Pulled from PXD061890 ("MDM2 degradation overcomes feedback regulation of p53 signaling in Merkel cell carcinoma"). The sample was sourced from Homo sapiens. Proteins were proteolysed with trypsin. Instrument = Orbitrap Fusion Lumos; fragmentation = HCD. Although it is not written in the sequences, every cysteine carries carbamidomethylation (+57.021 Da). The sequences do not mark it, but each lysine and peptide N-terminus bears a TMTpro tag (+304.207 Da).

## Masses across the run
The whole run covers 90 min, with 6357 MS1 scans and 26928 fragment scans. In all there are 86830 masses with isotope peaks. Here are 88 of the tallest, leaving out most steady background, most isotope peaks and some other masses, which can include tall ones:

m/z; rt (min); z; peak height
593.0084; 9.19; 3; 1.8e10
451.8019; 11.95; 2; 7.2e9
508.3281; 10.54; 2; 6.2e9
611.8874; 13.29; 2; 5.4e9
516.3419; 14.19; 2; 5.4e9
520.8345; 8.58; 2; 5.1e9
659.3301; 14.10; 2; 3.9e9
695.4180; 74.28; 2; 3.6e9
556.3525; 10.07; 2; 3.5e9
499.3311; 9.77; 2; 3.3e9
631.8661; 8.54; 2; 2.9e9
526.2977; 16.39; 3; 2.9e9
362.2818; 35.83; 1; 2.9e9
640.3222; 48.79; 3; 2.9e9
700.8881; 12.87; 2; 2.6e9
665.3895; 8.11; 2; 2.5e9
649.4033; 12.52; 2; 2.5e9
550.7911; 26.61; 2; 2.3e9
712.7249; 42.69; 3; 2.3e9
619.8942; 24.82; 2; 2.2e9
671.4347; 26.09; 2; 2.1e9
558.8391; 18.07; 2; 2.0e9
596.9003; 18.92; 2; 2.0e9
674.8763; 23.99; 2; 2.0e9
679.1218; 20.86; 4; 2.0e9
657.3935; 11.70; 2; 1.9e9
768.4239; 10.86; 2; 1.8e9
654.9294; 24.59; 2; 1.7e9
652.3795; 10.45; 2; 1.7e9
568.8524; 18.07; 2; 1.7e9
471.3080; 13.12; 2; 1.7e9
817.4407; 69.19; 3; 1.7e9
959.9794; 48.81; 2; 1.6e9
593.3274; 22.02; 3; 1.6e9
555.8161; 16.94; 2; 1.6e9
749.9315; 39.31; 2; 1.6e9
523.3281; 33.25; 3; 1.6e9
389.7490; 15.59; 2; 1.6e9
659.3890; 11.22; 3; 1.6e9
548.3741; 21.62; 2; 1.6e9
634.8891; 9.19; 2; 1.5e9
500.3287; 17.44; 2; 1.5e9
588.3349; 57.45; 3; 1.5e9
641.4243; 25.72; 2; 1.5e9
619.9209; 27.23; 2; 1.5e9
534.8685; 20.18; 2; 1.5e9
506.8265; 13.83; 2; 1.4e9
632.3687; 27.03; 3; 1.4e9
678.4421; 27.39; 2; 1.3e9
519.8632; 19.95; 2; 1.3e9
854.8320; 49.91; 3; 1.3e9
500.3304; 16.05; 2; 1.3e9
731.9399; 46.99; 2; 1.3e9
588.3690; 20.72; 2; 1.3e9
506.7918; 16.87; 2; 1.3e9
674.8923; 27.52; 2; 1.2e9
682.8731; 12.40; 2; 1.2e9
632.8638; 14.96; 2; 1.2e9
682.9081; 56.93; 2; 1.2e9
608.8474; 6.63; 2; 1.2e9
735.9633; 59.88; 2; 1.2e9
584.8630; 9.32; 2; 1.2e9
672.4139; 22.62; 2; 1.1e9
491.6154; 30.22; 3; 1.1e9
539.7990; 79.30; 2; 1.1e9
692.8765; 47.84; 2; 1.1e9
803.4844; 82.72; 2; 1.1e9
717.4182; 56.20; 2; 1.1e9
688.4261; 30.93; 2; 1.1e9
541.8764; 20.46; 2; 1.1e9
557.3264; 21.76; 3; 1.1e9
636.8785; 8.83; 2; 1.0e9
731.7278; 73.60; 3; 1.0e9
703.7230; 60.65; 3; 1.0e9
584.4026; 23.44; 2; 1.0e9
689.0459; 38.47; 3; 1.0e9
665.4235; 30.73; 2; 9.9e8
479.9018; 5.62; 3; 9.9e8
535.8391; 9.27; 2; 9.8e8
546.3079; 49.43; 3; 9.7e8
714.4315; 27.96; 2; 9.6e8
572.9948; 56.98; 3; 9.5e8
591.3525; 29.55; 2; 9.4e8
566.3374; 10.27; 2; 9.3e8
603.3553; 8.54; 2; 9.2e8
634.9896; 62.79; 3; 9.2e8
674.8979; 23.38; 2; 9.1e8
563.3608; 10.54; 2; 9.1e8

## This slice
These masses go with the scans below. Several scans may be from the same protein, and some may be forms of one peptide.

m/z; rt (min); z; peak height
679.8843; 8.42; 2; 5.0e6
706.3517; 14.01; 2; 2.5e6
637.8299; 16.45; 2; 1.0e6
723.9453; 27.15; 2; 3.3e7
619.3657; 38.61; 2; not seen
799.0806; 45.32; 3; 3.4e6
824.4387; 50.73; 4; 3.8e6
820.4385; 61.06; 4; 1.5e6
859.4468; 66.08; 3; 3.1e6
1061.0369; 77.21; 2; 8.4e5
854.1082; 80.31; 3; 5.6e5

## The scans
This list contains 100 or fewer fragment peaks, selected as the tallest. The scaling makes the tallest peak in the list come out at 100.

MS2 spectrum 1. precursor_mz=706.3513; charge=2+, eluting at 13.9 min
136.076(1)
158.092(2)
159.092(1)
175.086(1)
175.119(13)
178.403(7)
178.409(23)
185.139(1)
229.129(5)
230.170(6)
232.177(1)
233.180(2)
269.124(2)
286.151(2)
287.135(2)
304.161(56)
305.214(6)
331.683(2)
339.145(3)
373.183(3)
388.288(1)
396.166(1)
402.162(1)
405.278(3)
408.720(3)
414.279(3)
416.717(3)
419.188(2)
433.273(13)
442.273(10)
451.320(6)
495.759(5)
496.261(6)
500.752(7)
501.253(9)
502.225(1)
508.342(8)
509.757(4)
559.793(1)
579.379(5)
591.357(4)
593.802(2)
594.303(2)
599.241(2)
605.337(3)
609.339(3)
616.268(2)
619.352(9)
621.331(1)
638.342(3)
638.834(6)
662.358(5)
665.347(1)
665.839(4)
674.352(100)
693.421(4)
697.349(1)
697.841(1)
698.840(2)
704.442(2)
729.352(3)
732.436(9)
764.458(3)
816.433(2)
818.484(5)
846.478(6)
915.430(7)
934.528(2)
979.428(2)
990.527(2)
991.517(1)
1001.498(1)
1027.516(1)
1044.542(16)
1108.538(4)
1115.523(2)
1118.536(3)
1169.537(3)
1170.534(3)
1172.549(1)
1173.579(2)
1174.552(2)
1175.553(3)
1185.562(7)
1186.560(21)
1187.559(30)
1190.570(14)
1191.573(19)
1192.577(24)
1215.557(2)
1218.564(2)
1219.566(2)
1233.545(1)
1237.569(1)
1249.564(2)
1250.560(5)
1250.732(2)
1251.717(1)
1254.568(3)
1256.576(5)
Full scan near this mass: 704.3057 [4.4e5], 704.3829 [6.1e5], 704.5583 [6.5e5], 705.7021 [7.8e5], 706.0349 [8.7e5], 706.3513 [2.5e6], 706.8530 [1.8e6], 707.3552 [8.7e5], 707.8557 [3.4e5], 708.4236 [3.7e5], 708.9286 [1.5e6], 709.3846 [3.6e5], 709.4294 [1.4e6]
Proposed sequence: QWLNM[Oxidation]DER (prob. 99%)
Ions assigned: 158.092 -> y1-NH3; 159.092 -> immonium W; 175.119 -> y1; 286.151 -> y2-H2O; 287.135 -> y2-NH3; 304.161 -> y2; 305.214 -> cleaved tag; 402.162 -> y3-NH3; 405.278 -> a1; 419.188 -> y3; 433.273 -> b1; 502.225 -> y4-CH4SO; 591.357 -> a2; 616.268 -> y5-CH4SO; 619.352 -> b2; 674.352 -> p-CH4SO++; 697.349 -> p-H2O++; 697.841 -> p-NH3++; 704.442 -> a3; 729.352 -> y6-CH4SO; 732.436 -> b3; 818.484 -> a4; 846.478 -> b4; 915.430 -> y7-CH4SO; 979.428 -> y7; 1044.542 -> b6-CH4SO; 1108.538 -> b6; 1173.579 -> b7-CH4SO; 1219.566 -> b7-H2O

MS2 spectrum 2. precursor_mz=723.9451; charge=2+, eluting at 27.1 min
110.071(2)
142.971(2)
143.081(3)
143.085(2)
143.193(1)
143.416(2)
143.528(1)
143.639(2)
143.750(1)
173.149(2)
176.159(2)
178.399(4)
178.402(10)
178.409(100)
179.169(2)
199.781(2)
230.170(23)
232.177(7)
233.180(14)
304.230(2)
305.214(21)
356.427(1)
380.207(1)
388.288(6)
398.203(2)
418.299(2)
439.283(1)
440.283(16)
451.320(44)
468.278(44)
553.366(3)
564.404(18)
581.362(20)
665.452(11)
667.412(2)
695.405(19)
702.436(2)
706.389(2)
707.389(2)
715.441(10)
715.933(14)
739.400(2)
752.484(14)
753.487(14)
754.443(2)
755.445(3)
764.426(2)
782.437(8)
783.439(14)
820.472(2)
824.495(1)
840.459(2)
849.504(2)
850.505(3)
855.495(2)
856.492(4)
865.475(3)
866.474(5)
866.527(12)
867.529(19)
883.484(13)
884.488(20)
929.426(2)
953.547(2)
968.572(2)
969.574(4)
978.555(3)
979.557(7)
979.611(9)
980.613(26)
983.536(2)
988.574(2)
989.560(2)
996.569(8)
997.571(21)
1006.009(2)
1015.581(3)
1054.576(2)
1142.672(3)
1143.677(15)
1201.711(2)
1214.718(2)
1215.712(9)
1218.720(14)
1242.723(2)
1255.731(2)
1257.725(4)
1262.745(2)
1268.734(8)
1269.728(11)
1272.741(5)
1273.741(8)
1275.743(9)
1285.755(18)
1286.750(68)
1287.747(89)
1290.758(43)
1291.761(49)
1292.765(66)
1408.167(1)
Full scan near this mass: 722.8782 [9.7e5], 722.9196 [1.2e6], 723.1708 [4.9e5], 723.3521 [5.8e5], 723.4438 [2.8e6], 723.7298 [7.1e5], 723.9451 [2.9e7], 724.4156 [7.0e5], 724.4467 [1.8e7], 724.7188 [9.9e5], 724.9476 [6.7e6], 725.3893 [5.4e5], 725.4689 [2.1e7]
Proposed sequence: YLNSTLK (prob. 99%)
Ions assigned: 305.214 -> cleaved tag; 440.283 -> a1; 451.320 -> y1; 468.278 -> b1; 553.366 -> a2; 564.404 -> y2; 581.362 -> b2; 665.452 -> y3; 667.412 -> a3; 695.405 -> b3; 752.484 -> y4; 754.443 -> a4; 764.426 -> b4-H2O; 782.437 -> b4; 849.504 -> y5-NH3; 850.505 -> y5-NH3 M+1; 855.495 -> a5; 865.475 -> b5-H2O; 866.527 -> y5; 883.484 -> b5; 968.572 -> a6; 978.555 -> b6-H2O; 979.611 -> y6; 996.569 -> b6

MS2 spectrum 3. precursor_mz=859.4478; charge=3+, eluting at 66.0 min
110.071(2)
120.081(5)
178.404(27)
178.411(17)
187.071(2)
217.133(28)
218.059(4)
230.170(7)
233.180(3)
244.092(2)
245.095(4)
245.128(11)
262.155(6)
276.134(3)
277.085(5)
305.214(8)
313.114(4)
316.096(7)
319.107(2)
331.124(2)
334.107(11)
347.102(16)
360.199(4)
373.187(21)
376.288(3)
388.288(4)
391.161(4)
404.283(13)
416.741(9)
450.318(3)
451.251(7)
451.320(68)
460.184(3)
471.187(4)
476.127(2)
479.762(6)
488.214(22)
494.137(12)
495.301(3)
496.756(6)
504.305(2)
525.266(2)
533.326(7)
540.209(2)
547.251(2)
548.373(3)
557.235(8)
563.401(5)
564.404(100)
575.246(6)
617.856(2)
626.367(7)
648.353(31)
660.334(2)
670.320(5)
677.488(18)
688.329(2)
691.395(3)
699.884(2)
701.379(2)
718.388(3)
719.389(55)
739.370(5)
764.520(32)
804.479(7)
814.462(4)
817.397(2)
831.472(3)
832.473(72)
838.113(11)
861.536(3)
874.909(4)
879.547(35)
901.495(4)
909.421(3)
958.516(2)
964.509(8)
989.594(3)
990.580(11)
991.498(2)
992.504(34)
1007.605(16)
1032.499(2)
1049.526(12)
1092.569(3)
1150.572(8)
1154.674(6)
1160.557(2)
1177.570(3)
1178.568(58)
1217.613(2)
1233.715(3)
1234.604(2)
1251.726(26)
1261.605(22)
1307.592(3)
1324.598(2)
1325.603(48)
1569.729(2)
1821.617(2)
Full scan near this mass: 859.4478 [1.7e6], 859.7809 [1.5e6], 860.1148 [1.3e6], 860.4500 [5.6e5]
Proposed sequence: VEDALCGEM[Oxidation]PFQDSILK (prob. 99%)
Ions assigned: 120.081 -> immonium F; 187.071 -> DA internal; 217.133 -> PF-CO internal; 218.059 -> CG internal; 244.092 -> QD internal; 245.095 -> M[Oxidation]P internal; 245.128 -> PF internal; 276.134 -> FQ internal; 277.085 -> EM[Oxidation] internal; 305.214 -> cleaved tag; 313.114 -> QDS-H2O internal; 316.096 -> GEM[Oxidation]-H2O internal; 331.124 -> QDS internal; 334.107 -> GEM[Oxidation] internal; 347.102 -> CGE internal; 373.187 -> PFQ internal; 376.288 -> a1; 391.161 -> FQD internal; 404.283 -> b1; 451.320 -> y1; 460.184 -> DALC internal; 488.214 -> PFQD internal; 494.137 -> CGEM[Oxidation] internal; 495.301 -> y6-H2O++; 504.305 -> y6++; 533.326 -> b2; 564.404 -> y2; 575.246 -> PFQDS internal; 617.856 -> y8-NH3++; 626.367 -> y8++; 648.353 -> b3; 677.488 -> y3; 688.329 -> PFQDSI internal; 691.395 -> a4; 699.884 -> y9++; 701.379 -> b4-H2O; 719.389 -> b4; 764.520 -> y4; 804.479 -> a5; 814.462 -> b5-H2O; 832.473 -> b5; 838.113 -> p-CH4SO+++; 861.536 -> y5-H2O; 879.547 -> y5; 964.509 -> a6; 989.594 -> y6-H2O; 990.580 -> y6-NH3; 992.504 -> b6; 1007.605 -> y6; 1049.526 -> b7; 1150.572 -> a8; 1154.674 -> y7; 1160.557 -> b8-H2O; 1178.568 -> b8; 1233.715 -> y8-H2O; 1251.726 -> y8; 1261.605 -> b9-CH4SO; 1307.592 -> b9-H2O; 1325.603 -> b9; 1569.729 -> b11

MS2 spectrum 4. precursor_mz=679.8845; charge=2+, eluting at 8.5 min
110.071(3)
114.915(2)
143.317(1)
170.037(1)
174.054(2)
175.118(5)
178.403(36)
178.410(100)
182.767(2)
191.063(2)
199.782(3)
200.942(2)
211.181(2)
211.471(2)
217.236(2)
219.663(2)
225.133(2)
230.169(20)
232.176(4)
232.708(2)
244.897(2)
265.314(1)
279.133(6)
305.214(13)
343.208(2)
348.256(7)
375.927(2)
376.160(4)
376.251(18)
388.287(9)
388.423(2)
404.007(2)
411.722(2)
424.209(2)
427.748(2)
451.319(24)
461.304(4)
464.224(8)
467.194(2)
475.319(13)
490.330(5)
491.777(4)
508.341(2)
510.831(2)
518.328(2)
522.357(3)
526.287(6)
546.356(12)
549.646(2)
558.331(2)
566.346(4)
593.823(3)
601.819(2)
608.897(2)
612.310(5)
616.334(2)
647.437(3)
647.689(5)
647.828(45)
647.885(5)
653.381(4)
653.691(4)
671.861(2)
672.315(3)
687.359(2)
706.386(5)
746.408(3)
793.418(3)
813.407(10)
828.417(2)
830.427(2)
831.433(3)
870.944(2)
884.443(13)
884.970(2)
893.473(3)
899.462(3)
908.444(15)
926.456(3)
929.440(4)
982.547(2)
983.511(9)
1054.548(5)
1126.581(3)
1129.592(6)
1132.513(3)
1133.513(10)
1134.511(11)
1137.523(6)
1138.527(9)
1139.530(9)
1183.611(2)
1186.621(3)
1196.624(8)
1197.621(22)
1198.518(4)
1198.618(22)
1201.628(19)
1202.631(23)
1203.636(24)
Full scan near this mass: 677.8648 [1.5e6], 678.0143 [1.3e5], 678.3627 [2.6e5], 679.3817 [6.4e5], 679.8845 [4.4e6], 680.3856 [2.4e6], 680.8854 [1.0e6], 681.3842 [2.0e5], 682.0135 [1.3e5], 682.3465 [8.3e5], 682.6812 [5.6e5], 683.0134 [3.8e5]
Proposed sequence: AVACSDK (prob. 99%)
Ions assigned: 305.214 -> cleaved tag; 348.256 -> a1; 376.251 -> b1; 451.319 -> y1; 475.319 -> b2; 546.356 -> b3; 566.346 -> y2; 653.381 -> y3; 706.386 -> b4; 793.418 -> b5; 813.407 -> y4; 884.443 -> y5; 908.444 -> b6; 983.511 -> y6

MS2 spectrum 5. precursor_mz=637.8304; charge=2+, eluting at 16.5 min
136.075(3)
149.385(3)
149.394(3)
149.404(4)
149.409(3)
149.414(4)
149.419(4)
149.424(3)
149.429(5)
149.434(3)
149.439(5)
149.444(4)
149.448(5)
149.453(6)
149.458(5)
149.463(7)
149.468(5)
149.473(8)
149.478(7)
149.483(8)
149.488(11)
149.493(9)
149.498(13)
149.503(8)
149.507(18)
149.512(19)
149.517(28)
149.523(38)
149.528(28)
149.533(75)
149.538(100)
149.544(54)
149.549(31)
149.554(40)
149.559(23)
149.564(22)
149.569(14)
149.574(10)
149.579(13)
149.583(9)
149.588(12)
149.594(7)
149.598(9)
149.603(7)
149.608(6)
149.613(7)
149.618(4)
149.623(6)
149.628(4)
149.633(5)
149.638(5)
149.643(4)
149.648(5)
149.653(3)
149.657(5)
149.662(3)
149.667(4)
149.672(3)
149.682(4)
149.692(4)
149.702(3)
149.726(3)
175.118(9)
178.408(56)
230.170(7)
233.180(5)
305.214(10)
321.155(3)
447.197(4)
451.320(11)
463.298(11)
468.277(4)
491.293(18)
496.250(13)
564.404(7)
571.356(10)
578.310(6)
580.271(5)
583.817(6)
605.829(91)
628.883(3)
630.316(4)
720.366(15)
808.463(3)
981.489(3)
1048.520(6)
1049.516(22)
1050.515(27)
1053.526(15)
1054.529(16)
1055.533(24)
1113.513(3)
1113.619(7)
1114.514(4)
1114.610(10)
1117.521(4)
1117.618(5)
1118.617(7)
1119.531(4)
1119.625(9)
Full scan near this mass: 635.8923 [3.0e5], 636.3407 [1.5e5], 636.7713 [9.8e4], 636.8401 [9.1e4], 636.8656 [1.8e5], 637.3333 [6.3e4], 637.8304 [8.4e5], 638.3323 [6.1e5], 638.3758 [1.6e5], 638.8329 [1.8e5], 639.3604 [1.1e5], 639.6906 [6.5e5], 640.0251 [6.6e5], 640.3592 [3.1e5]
Proposed sequence: WPTM[Oxidation]TYR (prob. 80%)
Ions assigned: 136.075 -> immonium Y; 175.118 -> y1; 305.214 -> cleaved tag; 321.155 -> y2-NH3; 463.298 -> a1; 491.293 -> b1; 605.829 -> p-CH4SO++; 720.366 -> y6-CH4SO

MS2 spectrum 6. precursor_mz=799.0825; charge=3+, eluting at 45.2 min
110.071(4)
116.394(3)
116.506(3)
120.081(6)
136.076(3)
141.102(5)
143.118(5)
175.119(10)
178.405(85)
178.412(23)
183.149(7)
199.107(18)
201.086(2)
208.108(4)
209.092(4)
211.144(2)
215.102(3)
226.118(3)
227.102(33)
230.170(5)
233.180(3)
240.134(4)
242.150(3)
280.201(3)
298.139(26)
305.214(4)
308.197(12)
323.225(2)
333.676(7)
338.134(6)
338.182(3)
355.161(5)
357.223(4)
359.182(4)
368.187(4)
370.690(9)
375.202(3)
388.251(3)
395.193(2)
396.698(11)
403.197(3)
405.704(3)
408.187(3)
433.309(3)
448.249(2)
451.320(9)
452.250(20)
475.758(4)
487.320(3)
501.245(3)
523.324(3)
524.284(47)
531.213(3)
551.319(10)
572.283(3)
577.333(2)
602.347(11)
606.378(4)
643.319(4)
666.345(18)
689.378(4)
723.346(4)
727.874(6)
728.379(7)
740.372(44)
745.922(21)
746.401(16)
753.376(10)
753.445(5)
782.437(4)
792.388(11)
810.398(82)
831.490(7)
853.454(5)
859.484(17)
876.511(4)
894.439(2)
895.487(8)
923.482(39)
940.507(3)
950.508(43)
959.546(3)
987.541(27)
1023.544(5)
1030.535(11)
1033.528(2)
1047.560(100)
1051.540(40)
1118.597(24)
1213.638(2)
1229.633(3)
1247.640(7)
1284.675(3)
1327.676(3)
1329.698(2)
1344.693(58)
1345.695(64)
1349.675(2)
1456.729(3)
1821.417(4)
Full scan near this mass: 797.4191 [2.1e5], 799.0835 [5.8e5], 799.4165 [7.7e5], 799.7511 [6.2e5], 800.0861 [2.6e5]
Proposed sequence: M[Oxidation]VDSGIQPEAPPLPAAYYR (prob. 99%)
Ions assigned: 136.076 -> immonium Y; 175.119 -> y1; 183.149 -> PL-CO internal; 199.107 -> PE-CO internal; 201.086 -> EA internal; 209.092 -> PE-H2O internal; 211.144 -> PL internal; 215.102 -> VD internal; 226.118 -> QP internal; 227.102 -> PE internal; 240.134 -> PAA internal; 242.150 -> IQ internal; 298.139 -> PEA internal; 305.214 -> cleaved tag; 308.197 -> PPL internal; 338.182 -> y2; 355.161 -> QPE internal; 370.690 -> y6++; 395.193 -> PEAP internal; 403.197 -> PAAY internal; 452.250 -> b1; 475.758 -> y8++; 487.320 -> b2-CH4SO; 501.245 -> y3; 523.324 -> a2; 524.284 -> y9++; 551.319 -> b2; 572.283 -> y4; 602.347 -> b3-CH4SO; 643.319 -> y5; 666.345 -> b3; 689.378 -> b4-CH4SO; 723.346 -> y6-NH3; 727.874 -> y13-H2O++; 728.379 -> y13-H2O++ M+1; 740.372 -> y6; 746.401 -> b5-CH4SO; 753.376 -> b4; 792.388 -> b5-H2O; 810.398 -> b5; 853.454 -> y7; 859.484 -> b6-CH4SO; 895.487 -> a6; 923.482 -> b6; 950.508 -> y8; 987.541 -> b7-CH4SO; 1023.544 -> a7; 1030.535 -> y9-NH3; 1033.528 -> b7-H2O; 1047.560 -> y9; 1051.540 -> b7; 1118.597 -> y10; 1213.638 -> b9-CH4SO; 1229.633 -> y11-H2O; 1247.640 -> y11; 1284.675 -> b10-CH4SO; 1327.676 -> y12-NH3; 1344.693 -> y12; 1345.695 -> y12 M+1

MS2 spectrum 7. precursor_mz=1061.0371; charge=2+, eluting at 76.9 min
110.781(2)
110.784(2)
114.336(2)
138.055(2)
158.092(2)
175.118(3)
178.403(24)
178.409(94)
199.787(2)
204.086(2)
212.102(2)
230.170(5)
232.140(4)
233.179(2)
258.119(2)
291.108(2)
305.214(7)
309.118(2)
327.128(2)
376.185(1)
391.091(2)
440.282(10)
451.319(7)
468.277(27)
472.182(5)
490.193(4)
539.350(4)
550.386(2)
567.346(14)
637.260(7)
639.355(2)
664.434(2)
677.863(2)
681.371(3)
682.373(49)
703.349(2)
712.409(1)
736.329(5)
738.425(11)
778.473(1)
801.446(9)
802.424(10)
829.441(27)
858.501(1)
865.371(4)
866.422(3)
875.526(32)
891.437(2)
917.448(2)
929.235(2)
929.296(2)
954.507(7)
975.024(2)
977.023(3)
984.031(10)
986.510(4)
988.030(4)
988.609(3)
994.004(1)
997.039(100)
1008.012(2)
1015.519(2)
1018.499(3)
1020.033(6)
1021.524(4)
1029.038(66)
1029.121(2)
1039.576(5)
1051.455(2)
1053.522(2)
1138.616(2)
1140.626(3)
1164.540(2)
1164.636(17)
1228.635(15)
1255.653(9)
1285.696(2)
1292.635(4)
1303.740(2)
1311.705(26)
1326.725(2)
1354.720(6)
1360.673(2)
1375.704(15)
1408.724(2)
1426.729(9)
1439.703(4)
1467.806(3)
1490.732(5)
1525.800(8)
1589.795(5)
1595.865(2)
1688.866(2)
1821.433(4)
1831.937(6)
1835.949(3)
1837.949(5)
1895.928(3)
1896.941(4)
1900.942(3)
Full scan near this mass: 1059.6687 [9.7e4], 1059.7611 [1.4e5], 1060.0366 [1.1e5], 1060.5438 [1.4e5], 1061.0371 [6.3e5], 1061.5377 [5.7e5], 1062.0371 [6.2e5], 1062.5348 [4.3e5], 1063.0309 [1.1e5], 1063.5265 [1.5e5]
Proposed sequence: YVDFPITDVLQM[Oxidation]M[Oxidation]GR (prob. 99%)
Ions assigned: 158.092 -> y1-NH3; 175.118 -> y1; 232.140 -> y2; 305.214 -> cleaved tag; 440.282 -> a1; 468.277 -> b1; 539.350 -> a2; 567.346 -> b2; 682.373 -> b3; 801.446 -> a4; 802.424 -> y7-CH4SO; 829.441 -> b4; 866.422 -> y7; 917.448 -> y8-CH4SO; 1018.499 -> y9-CH4SO; 1029.038 -> p-CH4SO++; 1039.576 -> b6; 1140.626 -> b7; 1228.635 -> y11-CH4SO; 1255.653 -> b8; 1292.635 -> y11; 1326.725 -> a9; 1354.720 -> b9; 1375.704 -> y12-CH4SO; 1439.703 -> y12; 1467.806 -> b10; 1490.732 -> y13-CH4SO; 1589.795 -> y14-CH4SO; 1595.865 -> b11

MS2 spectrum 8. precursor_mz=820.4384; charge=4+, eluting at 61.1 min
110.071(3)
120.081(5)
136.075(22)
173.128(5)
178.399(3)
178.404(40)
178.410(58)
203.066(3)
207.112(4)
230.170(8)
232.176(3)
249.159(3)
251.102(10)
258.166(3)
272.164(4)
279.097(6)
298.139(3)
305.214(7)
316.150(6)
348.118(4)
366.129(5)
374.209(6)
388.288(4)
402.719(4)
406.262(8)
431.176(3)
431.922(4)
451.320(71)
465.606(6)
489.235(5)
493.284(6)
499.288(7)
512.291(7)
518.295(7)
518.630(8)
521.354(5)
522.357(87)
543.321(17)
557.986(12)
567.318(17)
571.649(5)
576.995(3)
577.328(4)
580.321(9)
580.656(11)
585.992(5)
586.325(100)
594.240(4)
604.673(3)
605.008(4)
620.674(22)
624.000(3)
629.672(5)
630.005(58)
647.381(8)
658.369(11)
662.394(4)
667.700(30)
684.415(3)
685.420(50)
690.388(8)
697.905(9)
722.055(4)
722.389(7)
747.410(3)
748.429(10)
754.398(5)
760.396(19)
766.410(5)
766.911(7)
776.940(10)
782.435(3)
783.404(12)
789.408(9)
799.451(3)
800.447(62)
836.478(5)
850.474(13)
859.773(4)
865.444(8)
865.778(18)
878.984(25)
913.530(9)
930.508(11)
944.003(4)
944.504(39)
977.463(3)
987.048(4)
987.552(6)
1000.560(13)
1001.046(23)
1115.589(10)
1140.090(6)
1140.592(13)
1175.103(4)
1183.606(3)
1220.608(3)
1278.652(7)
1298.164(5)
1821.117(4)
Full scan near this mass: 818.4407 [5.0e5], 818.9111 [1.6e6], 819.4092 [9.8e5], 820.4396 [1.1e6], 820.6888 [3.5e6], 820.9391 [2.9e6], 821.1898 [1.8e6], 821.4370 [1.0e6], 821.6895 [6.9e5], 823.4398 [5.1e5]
Proposed sequence: THFGGGKTTGFGMIYDSLDYAK (prob. 99%)
Ions assigned: 110.071 -> immonium H; 120.081 -> immonium F; 136.075 -> immonium Y; 203.066 -> DS internal; 251.102 -> YD-CO internal; 272.164 -> b2++; 279.097 -> YD internal; 298.139 -> DSL-H2O internal; 305.214 -> cleaved tag; 316.150 -> DSL internal; 348.118 -> YDS-H2O internal; 366.129 -> YDS internal; 374.209 -> b4++; 402.719 -> b5++; 406.262 -> b1; 431.176 -> DSLD internal; 431.922 -> b7+++; 451.320 -> y1; 465.606 -> b8+++; 499.288 -> b9+++; 518.295 -> b10+++; 518.630 -> b10+++ M+1; 522.357 -> y2; 543.321 -> b2; 567.318 -> b11+++; 586.325 -> b12+++; 630.005 -> b13+++; 647.381 -> b7++; 662.394 -> a3; 667.700 -> b14+++; 685.420 -> y3; 690.388 -> b3; 697.905 -> b8++; 722.055 -> b15+++; 722.389 -> b15+++ M+1; 747.410 -> b4; 748.429 -> b9++; 760.396 -> b16+++; 776.940 -> b10++; 782.435 -> y4-H2O; 789.408 -> b17+++; 800.447 -> y4; 850.474 -> b11++; 865.444 -> b19+++; 865.778 -> b19+++ M+1; 878.984 -> b12++; 913.530 -> y5; 944.504 -> b13++; 1000.560 -> y6; 1001.046 -> b14++; 1115.589 -> y7; 1140.090 -> b16++; 1140.592 -> b16++ M+1; 1175.103 -> b17-NH3++; 1183.606 -> b17++; 1278.652 -> y8

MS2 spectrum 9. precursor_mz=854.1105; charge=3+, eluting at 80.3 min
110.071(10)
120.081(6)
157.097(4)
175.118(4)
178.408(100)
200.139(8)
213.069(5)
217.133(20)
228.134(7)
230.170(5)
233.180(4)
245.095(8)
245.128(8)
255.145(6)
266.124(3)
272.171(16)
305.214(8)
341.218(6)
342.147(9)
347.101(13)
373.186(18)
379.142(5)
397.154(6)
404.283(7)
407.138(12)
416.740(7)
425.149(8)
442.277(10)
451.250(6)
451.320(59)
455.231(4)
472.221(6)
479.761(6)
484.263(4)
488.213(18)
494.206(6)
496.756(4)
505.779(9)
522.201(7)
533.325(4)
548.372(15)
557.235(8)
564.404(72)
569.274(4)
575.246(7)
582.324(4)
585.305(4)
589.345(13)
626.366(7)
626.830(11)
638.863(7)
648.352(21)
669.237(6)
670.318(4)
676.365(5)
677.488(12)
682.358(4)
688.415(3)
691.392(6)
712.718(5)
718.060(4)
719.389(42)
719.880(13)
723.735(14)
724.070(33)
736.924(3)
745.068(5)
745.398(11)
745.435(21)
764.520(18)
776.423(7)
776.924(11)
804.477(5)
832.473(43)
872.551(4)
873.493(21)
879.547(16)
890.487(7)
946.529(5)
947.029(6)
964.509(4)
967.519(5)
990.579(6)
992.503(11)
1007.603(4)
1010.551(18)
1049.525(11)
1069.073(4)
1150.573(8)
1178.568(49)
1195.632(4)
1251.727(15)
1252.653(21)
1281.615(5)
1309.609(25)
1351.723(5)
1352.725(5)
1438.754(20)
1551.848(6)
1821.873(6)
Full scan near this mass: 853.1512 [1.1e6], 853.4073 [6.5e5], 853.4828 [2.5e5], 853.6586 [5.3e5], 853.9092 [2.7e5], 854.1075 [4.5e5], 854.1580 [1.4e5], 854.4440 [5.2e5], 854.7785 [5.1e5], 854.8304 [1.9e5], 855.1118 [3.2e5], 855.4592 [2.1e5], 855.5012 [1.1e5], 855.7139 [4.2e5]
Relative to scan 3, this peptide measures about 16.01 Da lighter. Recurring here: that scan's y1, y2, y3, y4, y5, y6, y8 and y8++. Moved by the same mass: scan 3's b9 to 1309.609.
Proposed sequence: VEDALCGEMPFQDSILK (prob. 90%)
Ions assigned: 120.081 -> immonium F; 305.214 -> cleaved tag; 347.101 -> CGE internal; 373.186 -> PFQ internal; 404.283 -> b1; 451.320 -> y1; 488.213 -> PFQD internal; 533.325 -> b2; 564.404 -> y2; 575.246 -> PFQDS internal; 626.366 -> y8++; 648.352 -> b3; 677.488 -> y3; 691.392 -> a4; 719.389 -> b4; 764.520 -> y4; 804.477 -> a5; 832.473 -> b5; 879.547 -> y5; 964.509 -> a6; 990.579 -> y6-NH3; 992.503 -> b6; 1007.603 -> y6; 1049.525 -> b7; 1150.573 -> a8; 1178.568 -> b8; 1251.727 -> y8; 1281.615 -> a9; 1309.609 -> b9

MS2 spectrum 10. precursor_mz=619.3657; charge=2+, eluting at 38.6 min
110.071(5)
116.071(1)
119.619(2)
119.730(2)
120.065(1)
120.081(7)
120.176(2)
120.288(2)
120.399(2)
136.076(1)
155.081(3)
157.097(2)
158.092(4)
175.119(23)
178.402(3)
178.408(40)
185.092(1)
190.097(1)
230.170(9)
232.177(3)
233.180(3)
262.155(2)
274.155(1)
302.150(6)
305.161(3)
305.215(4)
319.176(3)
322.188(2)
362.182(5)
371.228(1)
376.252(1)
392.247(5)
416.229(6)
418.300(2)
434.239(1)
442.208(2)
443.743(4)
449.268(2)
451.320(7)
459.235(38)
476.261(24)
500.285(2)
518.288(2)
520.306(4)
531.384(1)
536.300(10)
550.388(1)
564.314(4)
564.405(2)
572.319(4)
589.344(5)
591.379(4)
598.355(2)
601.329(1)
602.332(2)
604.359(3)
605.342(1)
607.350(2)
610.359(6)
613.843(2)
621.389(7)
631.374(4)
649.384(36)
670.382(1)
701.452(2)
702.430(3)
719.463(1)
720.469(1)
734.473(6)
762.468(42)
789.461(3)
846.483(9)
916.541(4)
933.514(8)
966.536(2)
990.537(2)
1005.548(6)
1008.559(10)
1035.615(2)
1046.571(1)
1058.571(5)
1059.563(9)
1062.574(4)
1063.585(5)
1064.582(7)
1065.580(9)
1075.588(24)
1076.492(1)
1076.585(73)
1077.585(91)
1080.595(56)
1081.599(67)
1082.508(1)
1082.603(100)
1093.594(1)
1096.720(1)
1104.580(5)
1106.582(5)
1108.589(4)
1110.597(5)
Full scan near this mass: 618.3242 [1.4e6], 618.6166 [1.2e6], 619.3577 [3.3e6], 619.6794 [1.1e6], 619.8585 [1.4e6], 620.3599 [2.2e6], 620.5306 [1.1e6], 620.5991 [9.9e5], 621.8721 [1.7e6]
Proposed sequence: SGSLLPGFR (prob. 99%)
Ions assigned: 120.081 -> immonium F; 158.092 -> y1-NH3; 175.119 -> y1; 302.150 -> PGF internal; 305.161 -> y2-NH3; 305.215 -> cleaved tag; 322.188 -> y2; 362.182 -> y3-NH3; 371.228 -> GSLL internal; 392.247 -> b1; 449.268 -> b2; 459.235 -> y4-NH3; 476.261 -> y4; 518.288 -> b3-H2O; 536.300 -> b3; 572.319 -> y5-NH3; 589.344 -> y5; 610.359 -> p-H2O++; 621.389 -> a4; 631.374 -> b4-H2O; 649.384 -> b4; 702.430 -> y6; 734.473 -> a5; 762.468 -> b5; 789.461 -> y7; 846.483 -> y8; 916.541 -> b7

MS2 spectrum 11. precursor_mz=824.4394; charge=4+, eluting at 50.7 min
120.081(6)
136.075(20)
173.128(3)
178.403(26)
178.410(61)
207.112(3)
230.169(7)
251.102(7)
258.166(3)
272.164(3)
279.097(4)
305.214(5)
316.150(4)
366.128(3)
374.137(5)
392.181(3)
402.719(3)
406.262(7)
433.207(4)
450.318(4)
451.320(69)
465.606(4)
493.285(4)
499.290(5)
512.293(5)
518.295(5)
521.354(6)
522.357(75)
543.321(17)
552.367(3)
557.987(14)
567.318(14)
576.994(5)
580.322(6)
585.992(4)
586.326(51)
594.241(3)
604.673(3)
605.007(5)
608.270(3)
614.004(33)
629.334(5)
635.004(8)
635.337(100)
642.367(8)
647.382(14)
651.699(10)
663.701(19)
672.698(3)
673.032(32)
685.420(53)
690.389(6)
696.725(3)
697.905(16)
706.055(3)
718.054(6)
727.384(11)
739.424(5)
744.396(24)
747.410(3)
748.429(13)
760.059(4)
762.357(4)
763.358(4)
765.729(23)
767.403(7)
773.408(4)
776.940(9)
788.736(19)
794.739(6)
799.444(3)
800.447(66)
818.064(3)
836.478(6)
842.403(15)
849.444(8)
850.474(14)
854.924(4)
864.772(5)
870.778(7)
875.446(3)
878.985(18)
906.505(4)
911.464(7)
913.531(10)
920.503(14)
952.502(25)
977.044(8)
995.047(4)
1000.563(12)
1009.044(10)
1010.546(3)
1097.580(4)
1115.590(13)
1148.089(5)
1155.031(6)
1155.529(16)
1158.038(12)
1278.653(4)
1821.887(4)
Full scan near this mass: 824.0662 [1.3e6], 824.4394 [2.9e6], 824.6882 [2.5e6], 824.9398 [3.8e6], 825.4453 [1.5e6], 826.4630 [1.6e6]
Against scan 8, this peptide measures about 16.00 Da heavier. Shared peaks include that scan's y1, y2, y3, y4, y5, y6, y7 and y8. Shifted by that mass, divided by the ion's charge: scan 8's b13++ to 952.502, b13+++ to 635.337, b14++ to 1009.044, b14+++ to 673.032, b15+++ to 727.384.
Proposed sequence: THFGGGKTTGFGM[Oxidation]IYDSLDYAK (prob. 99%)
Ions assigned: 120.081 -> immonium F; 136.075 -> immonium Y; 251.102 -> YD-CO internal; 272.164 -> b2++; 279.097 -> YD internal; 305.214 -> cleaved tag; 316.150 -> DSL internal; 366.128 -> YDS internal; 392.181 -> IYD internal; 402.719 -> b5++; 406.262 -> b1; 451.320 -> y1; 465.606 -> b8+++; 499.290 -> b9+++; 518.295 -> b10+++; 522.357 -> y2; 543.321 -> b2; 567.318 -> b11+++; 586.326 -> b12+++; 635.337 -> b13+++; 647.382 -> b7++; 673.032 -> b14+++; 685.420 -> y3; 690.389 -> b3; 697.905 -> b8++; 727.384 -> b15+++; 739.424 -> b9-H2O++; 747.410 -> b4; 748.429 -> b9++; 765.729 -> b16+++; 776.940 -> b10++; 794.739 -> b17+++; 800.447 -> y4; 850.474 -> b11++; 870.778 -> b19+++; 878.985 -> b12++; 913.531 -> y5; 952.502 -> b13++; 1000.563 -> y6; 1009.044 -> b14++; 1097.580 -> y7-H2O; 1115.590 -> y7; 1148.089 -> b16++; 1278.653 -> y8

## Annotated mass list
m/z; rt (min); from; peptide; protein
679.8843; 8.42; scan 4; AVACSDK; THSD7B
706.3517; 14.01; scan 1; QWLNM[Oxidation]DER; ASCC3
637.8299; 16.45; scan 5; WPTM[Oxidation]TYR (uncertain); ASCC3, if the peptide is right
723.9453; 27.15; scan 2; YLNSTLK; ASCC3
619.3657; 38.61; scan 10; SGSLLPGFR; THSD7B
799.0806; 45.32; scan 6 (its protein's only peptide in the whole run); M[Oxidation]VDSGIQPEAPPLPAAYYR; BRPF3 (rests on one peptide)
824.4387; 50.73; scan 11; THFGGGKTTGFGM[Oxidation]IYDSLDYAK; RPS24
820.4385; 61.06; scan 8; THFGGGKTTGFGMIYDSLDYAK; RPS24
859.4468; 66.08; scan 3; VEDALCGEM[Oxidation]PFQDSILK; THSD7B
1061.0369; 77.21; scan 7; YVDFPITDVLQM[Oxidation]M[Oxidation]GR; ASCC3
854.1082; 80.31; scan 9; VEDALCGEMPFQDSILK; THSD7B

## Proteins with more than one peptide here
- Scans 1, 2 and 7: 3 peptides of Activating signal cointegrator 1 complex subunit 3 (ASCC3, Q8N3C0). These scans cover residues 230-236, 1587-1594 and 1675-1689 of its 2202 residues. Scan 5 may belong here too.
- Scans 3, 4, 9 and 10: 3 peptides of Thrombospondin type-1 domain-containing protein 7B (THSD7B, Q9C0I4). These scans cover residues 354-362, 967-973 and 1344-1360 of its 1606 residues.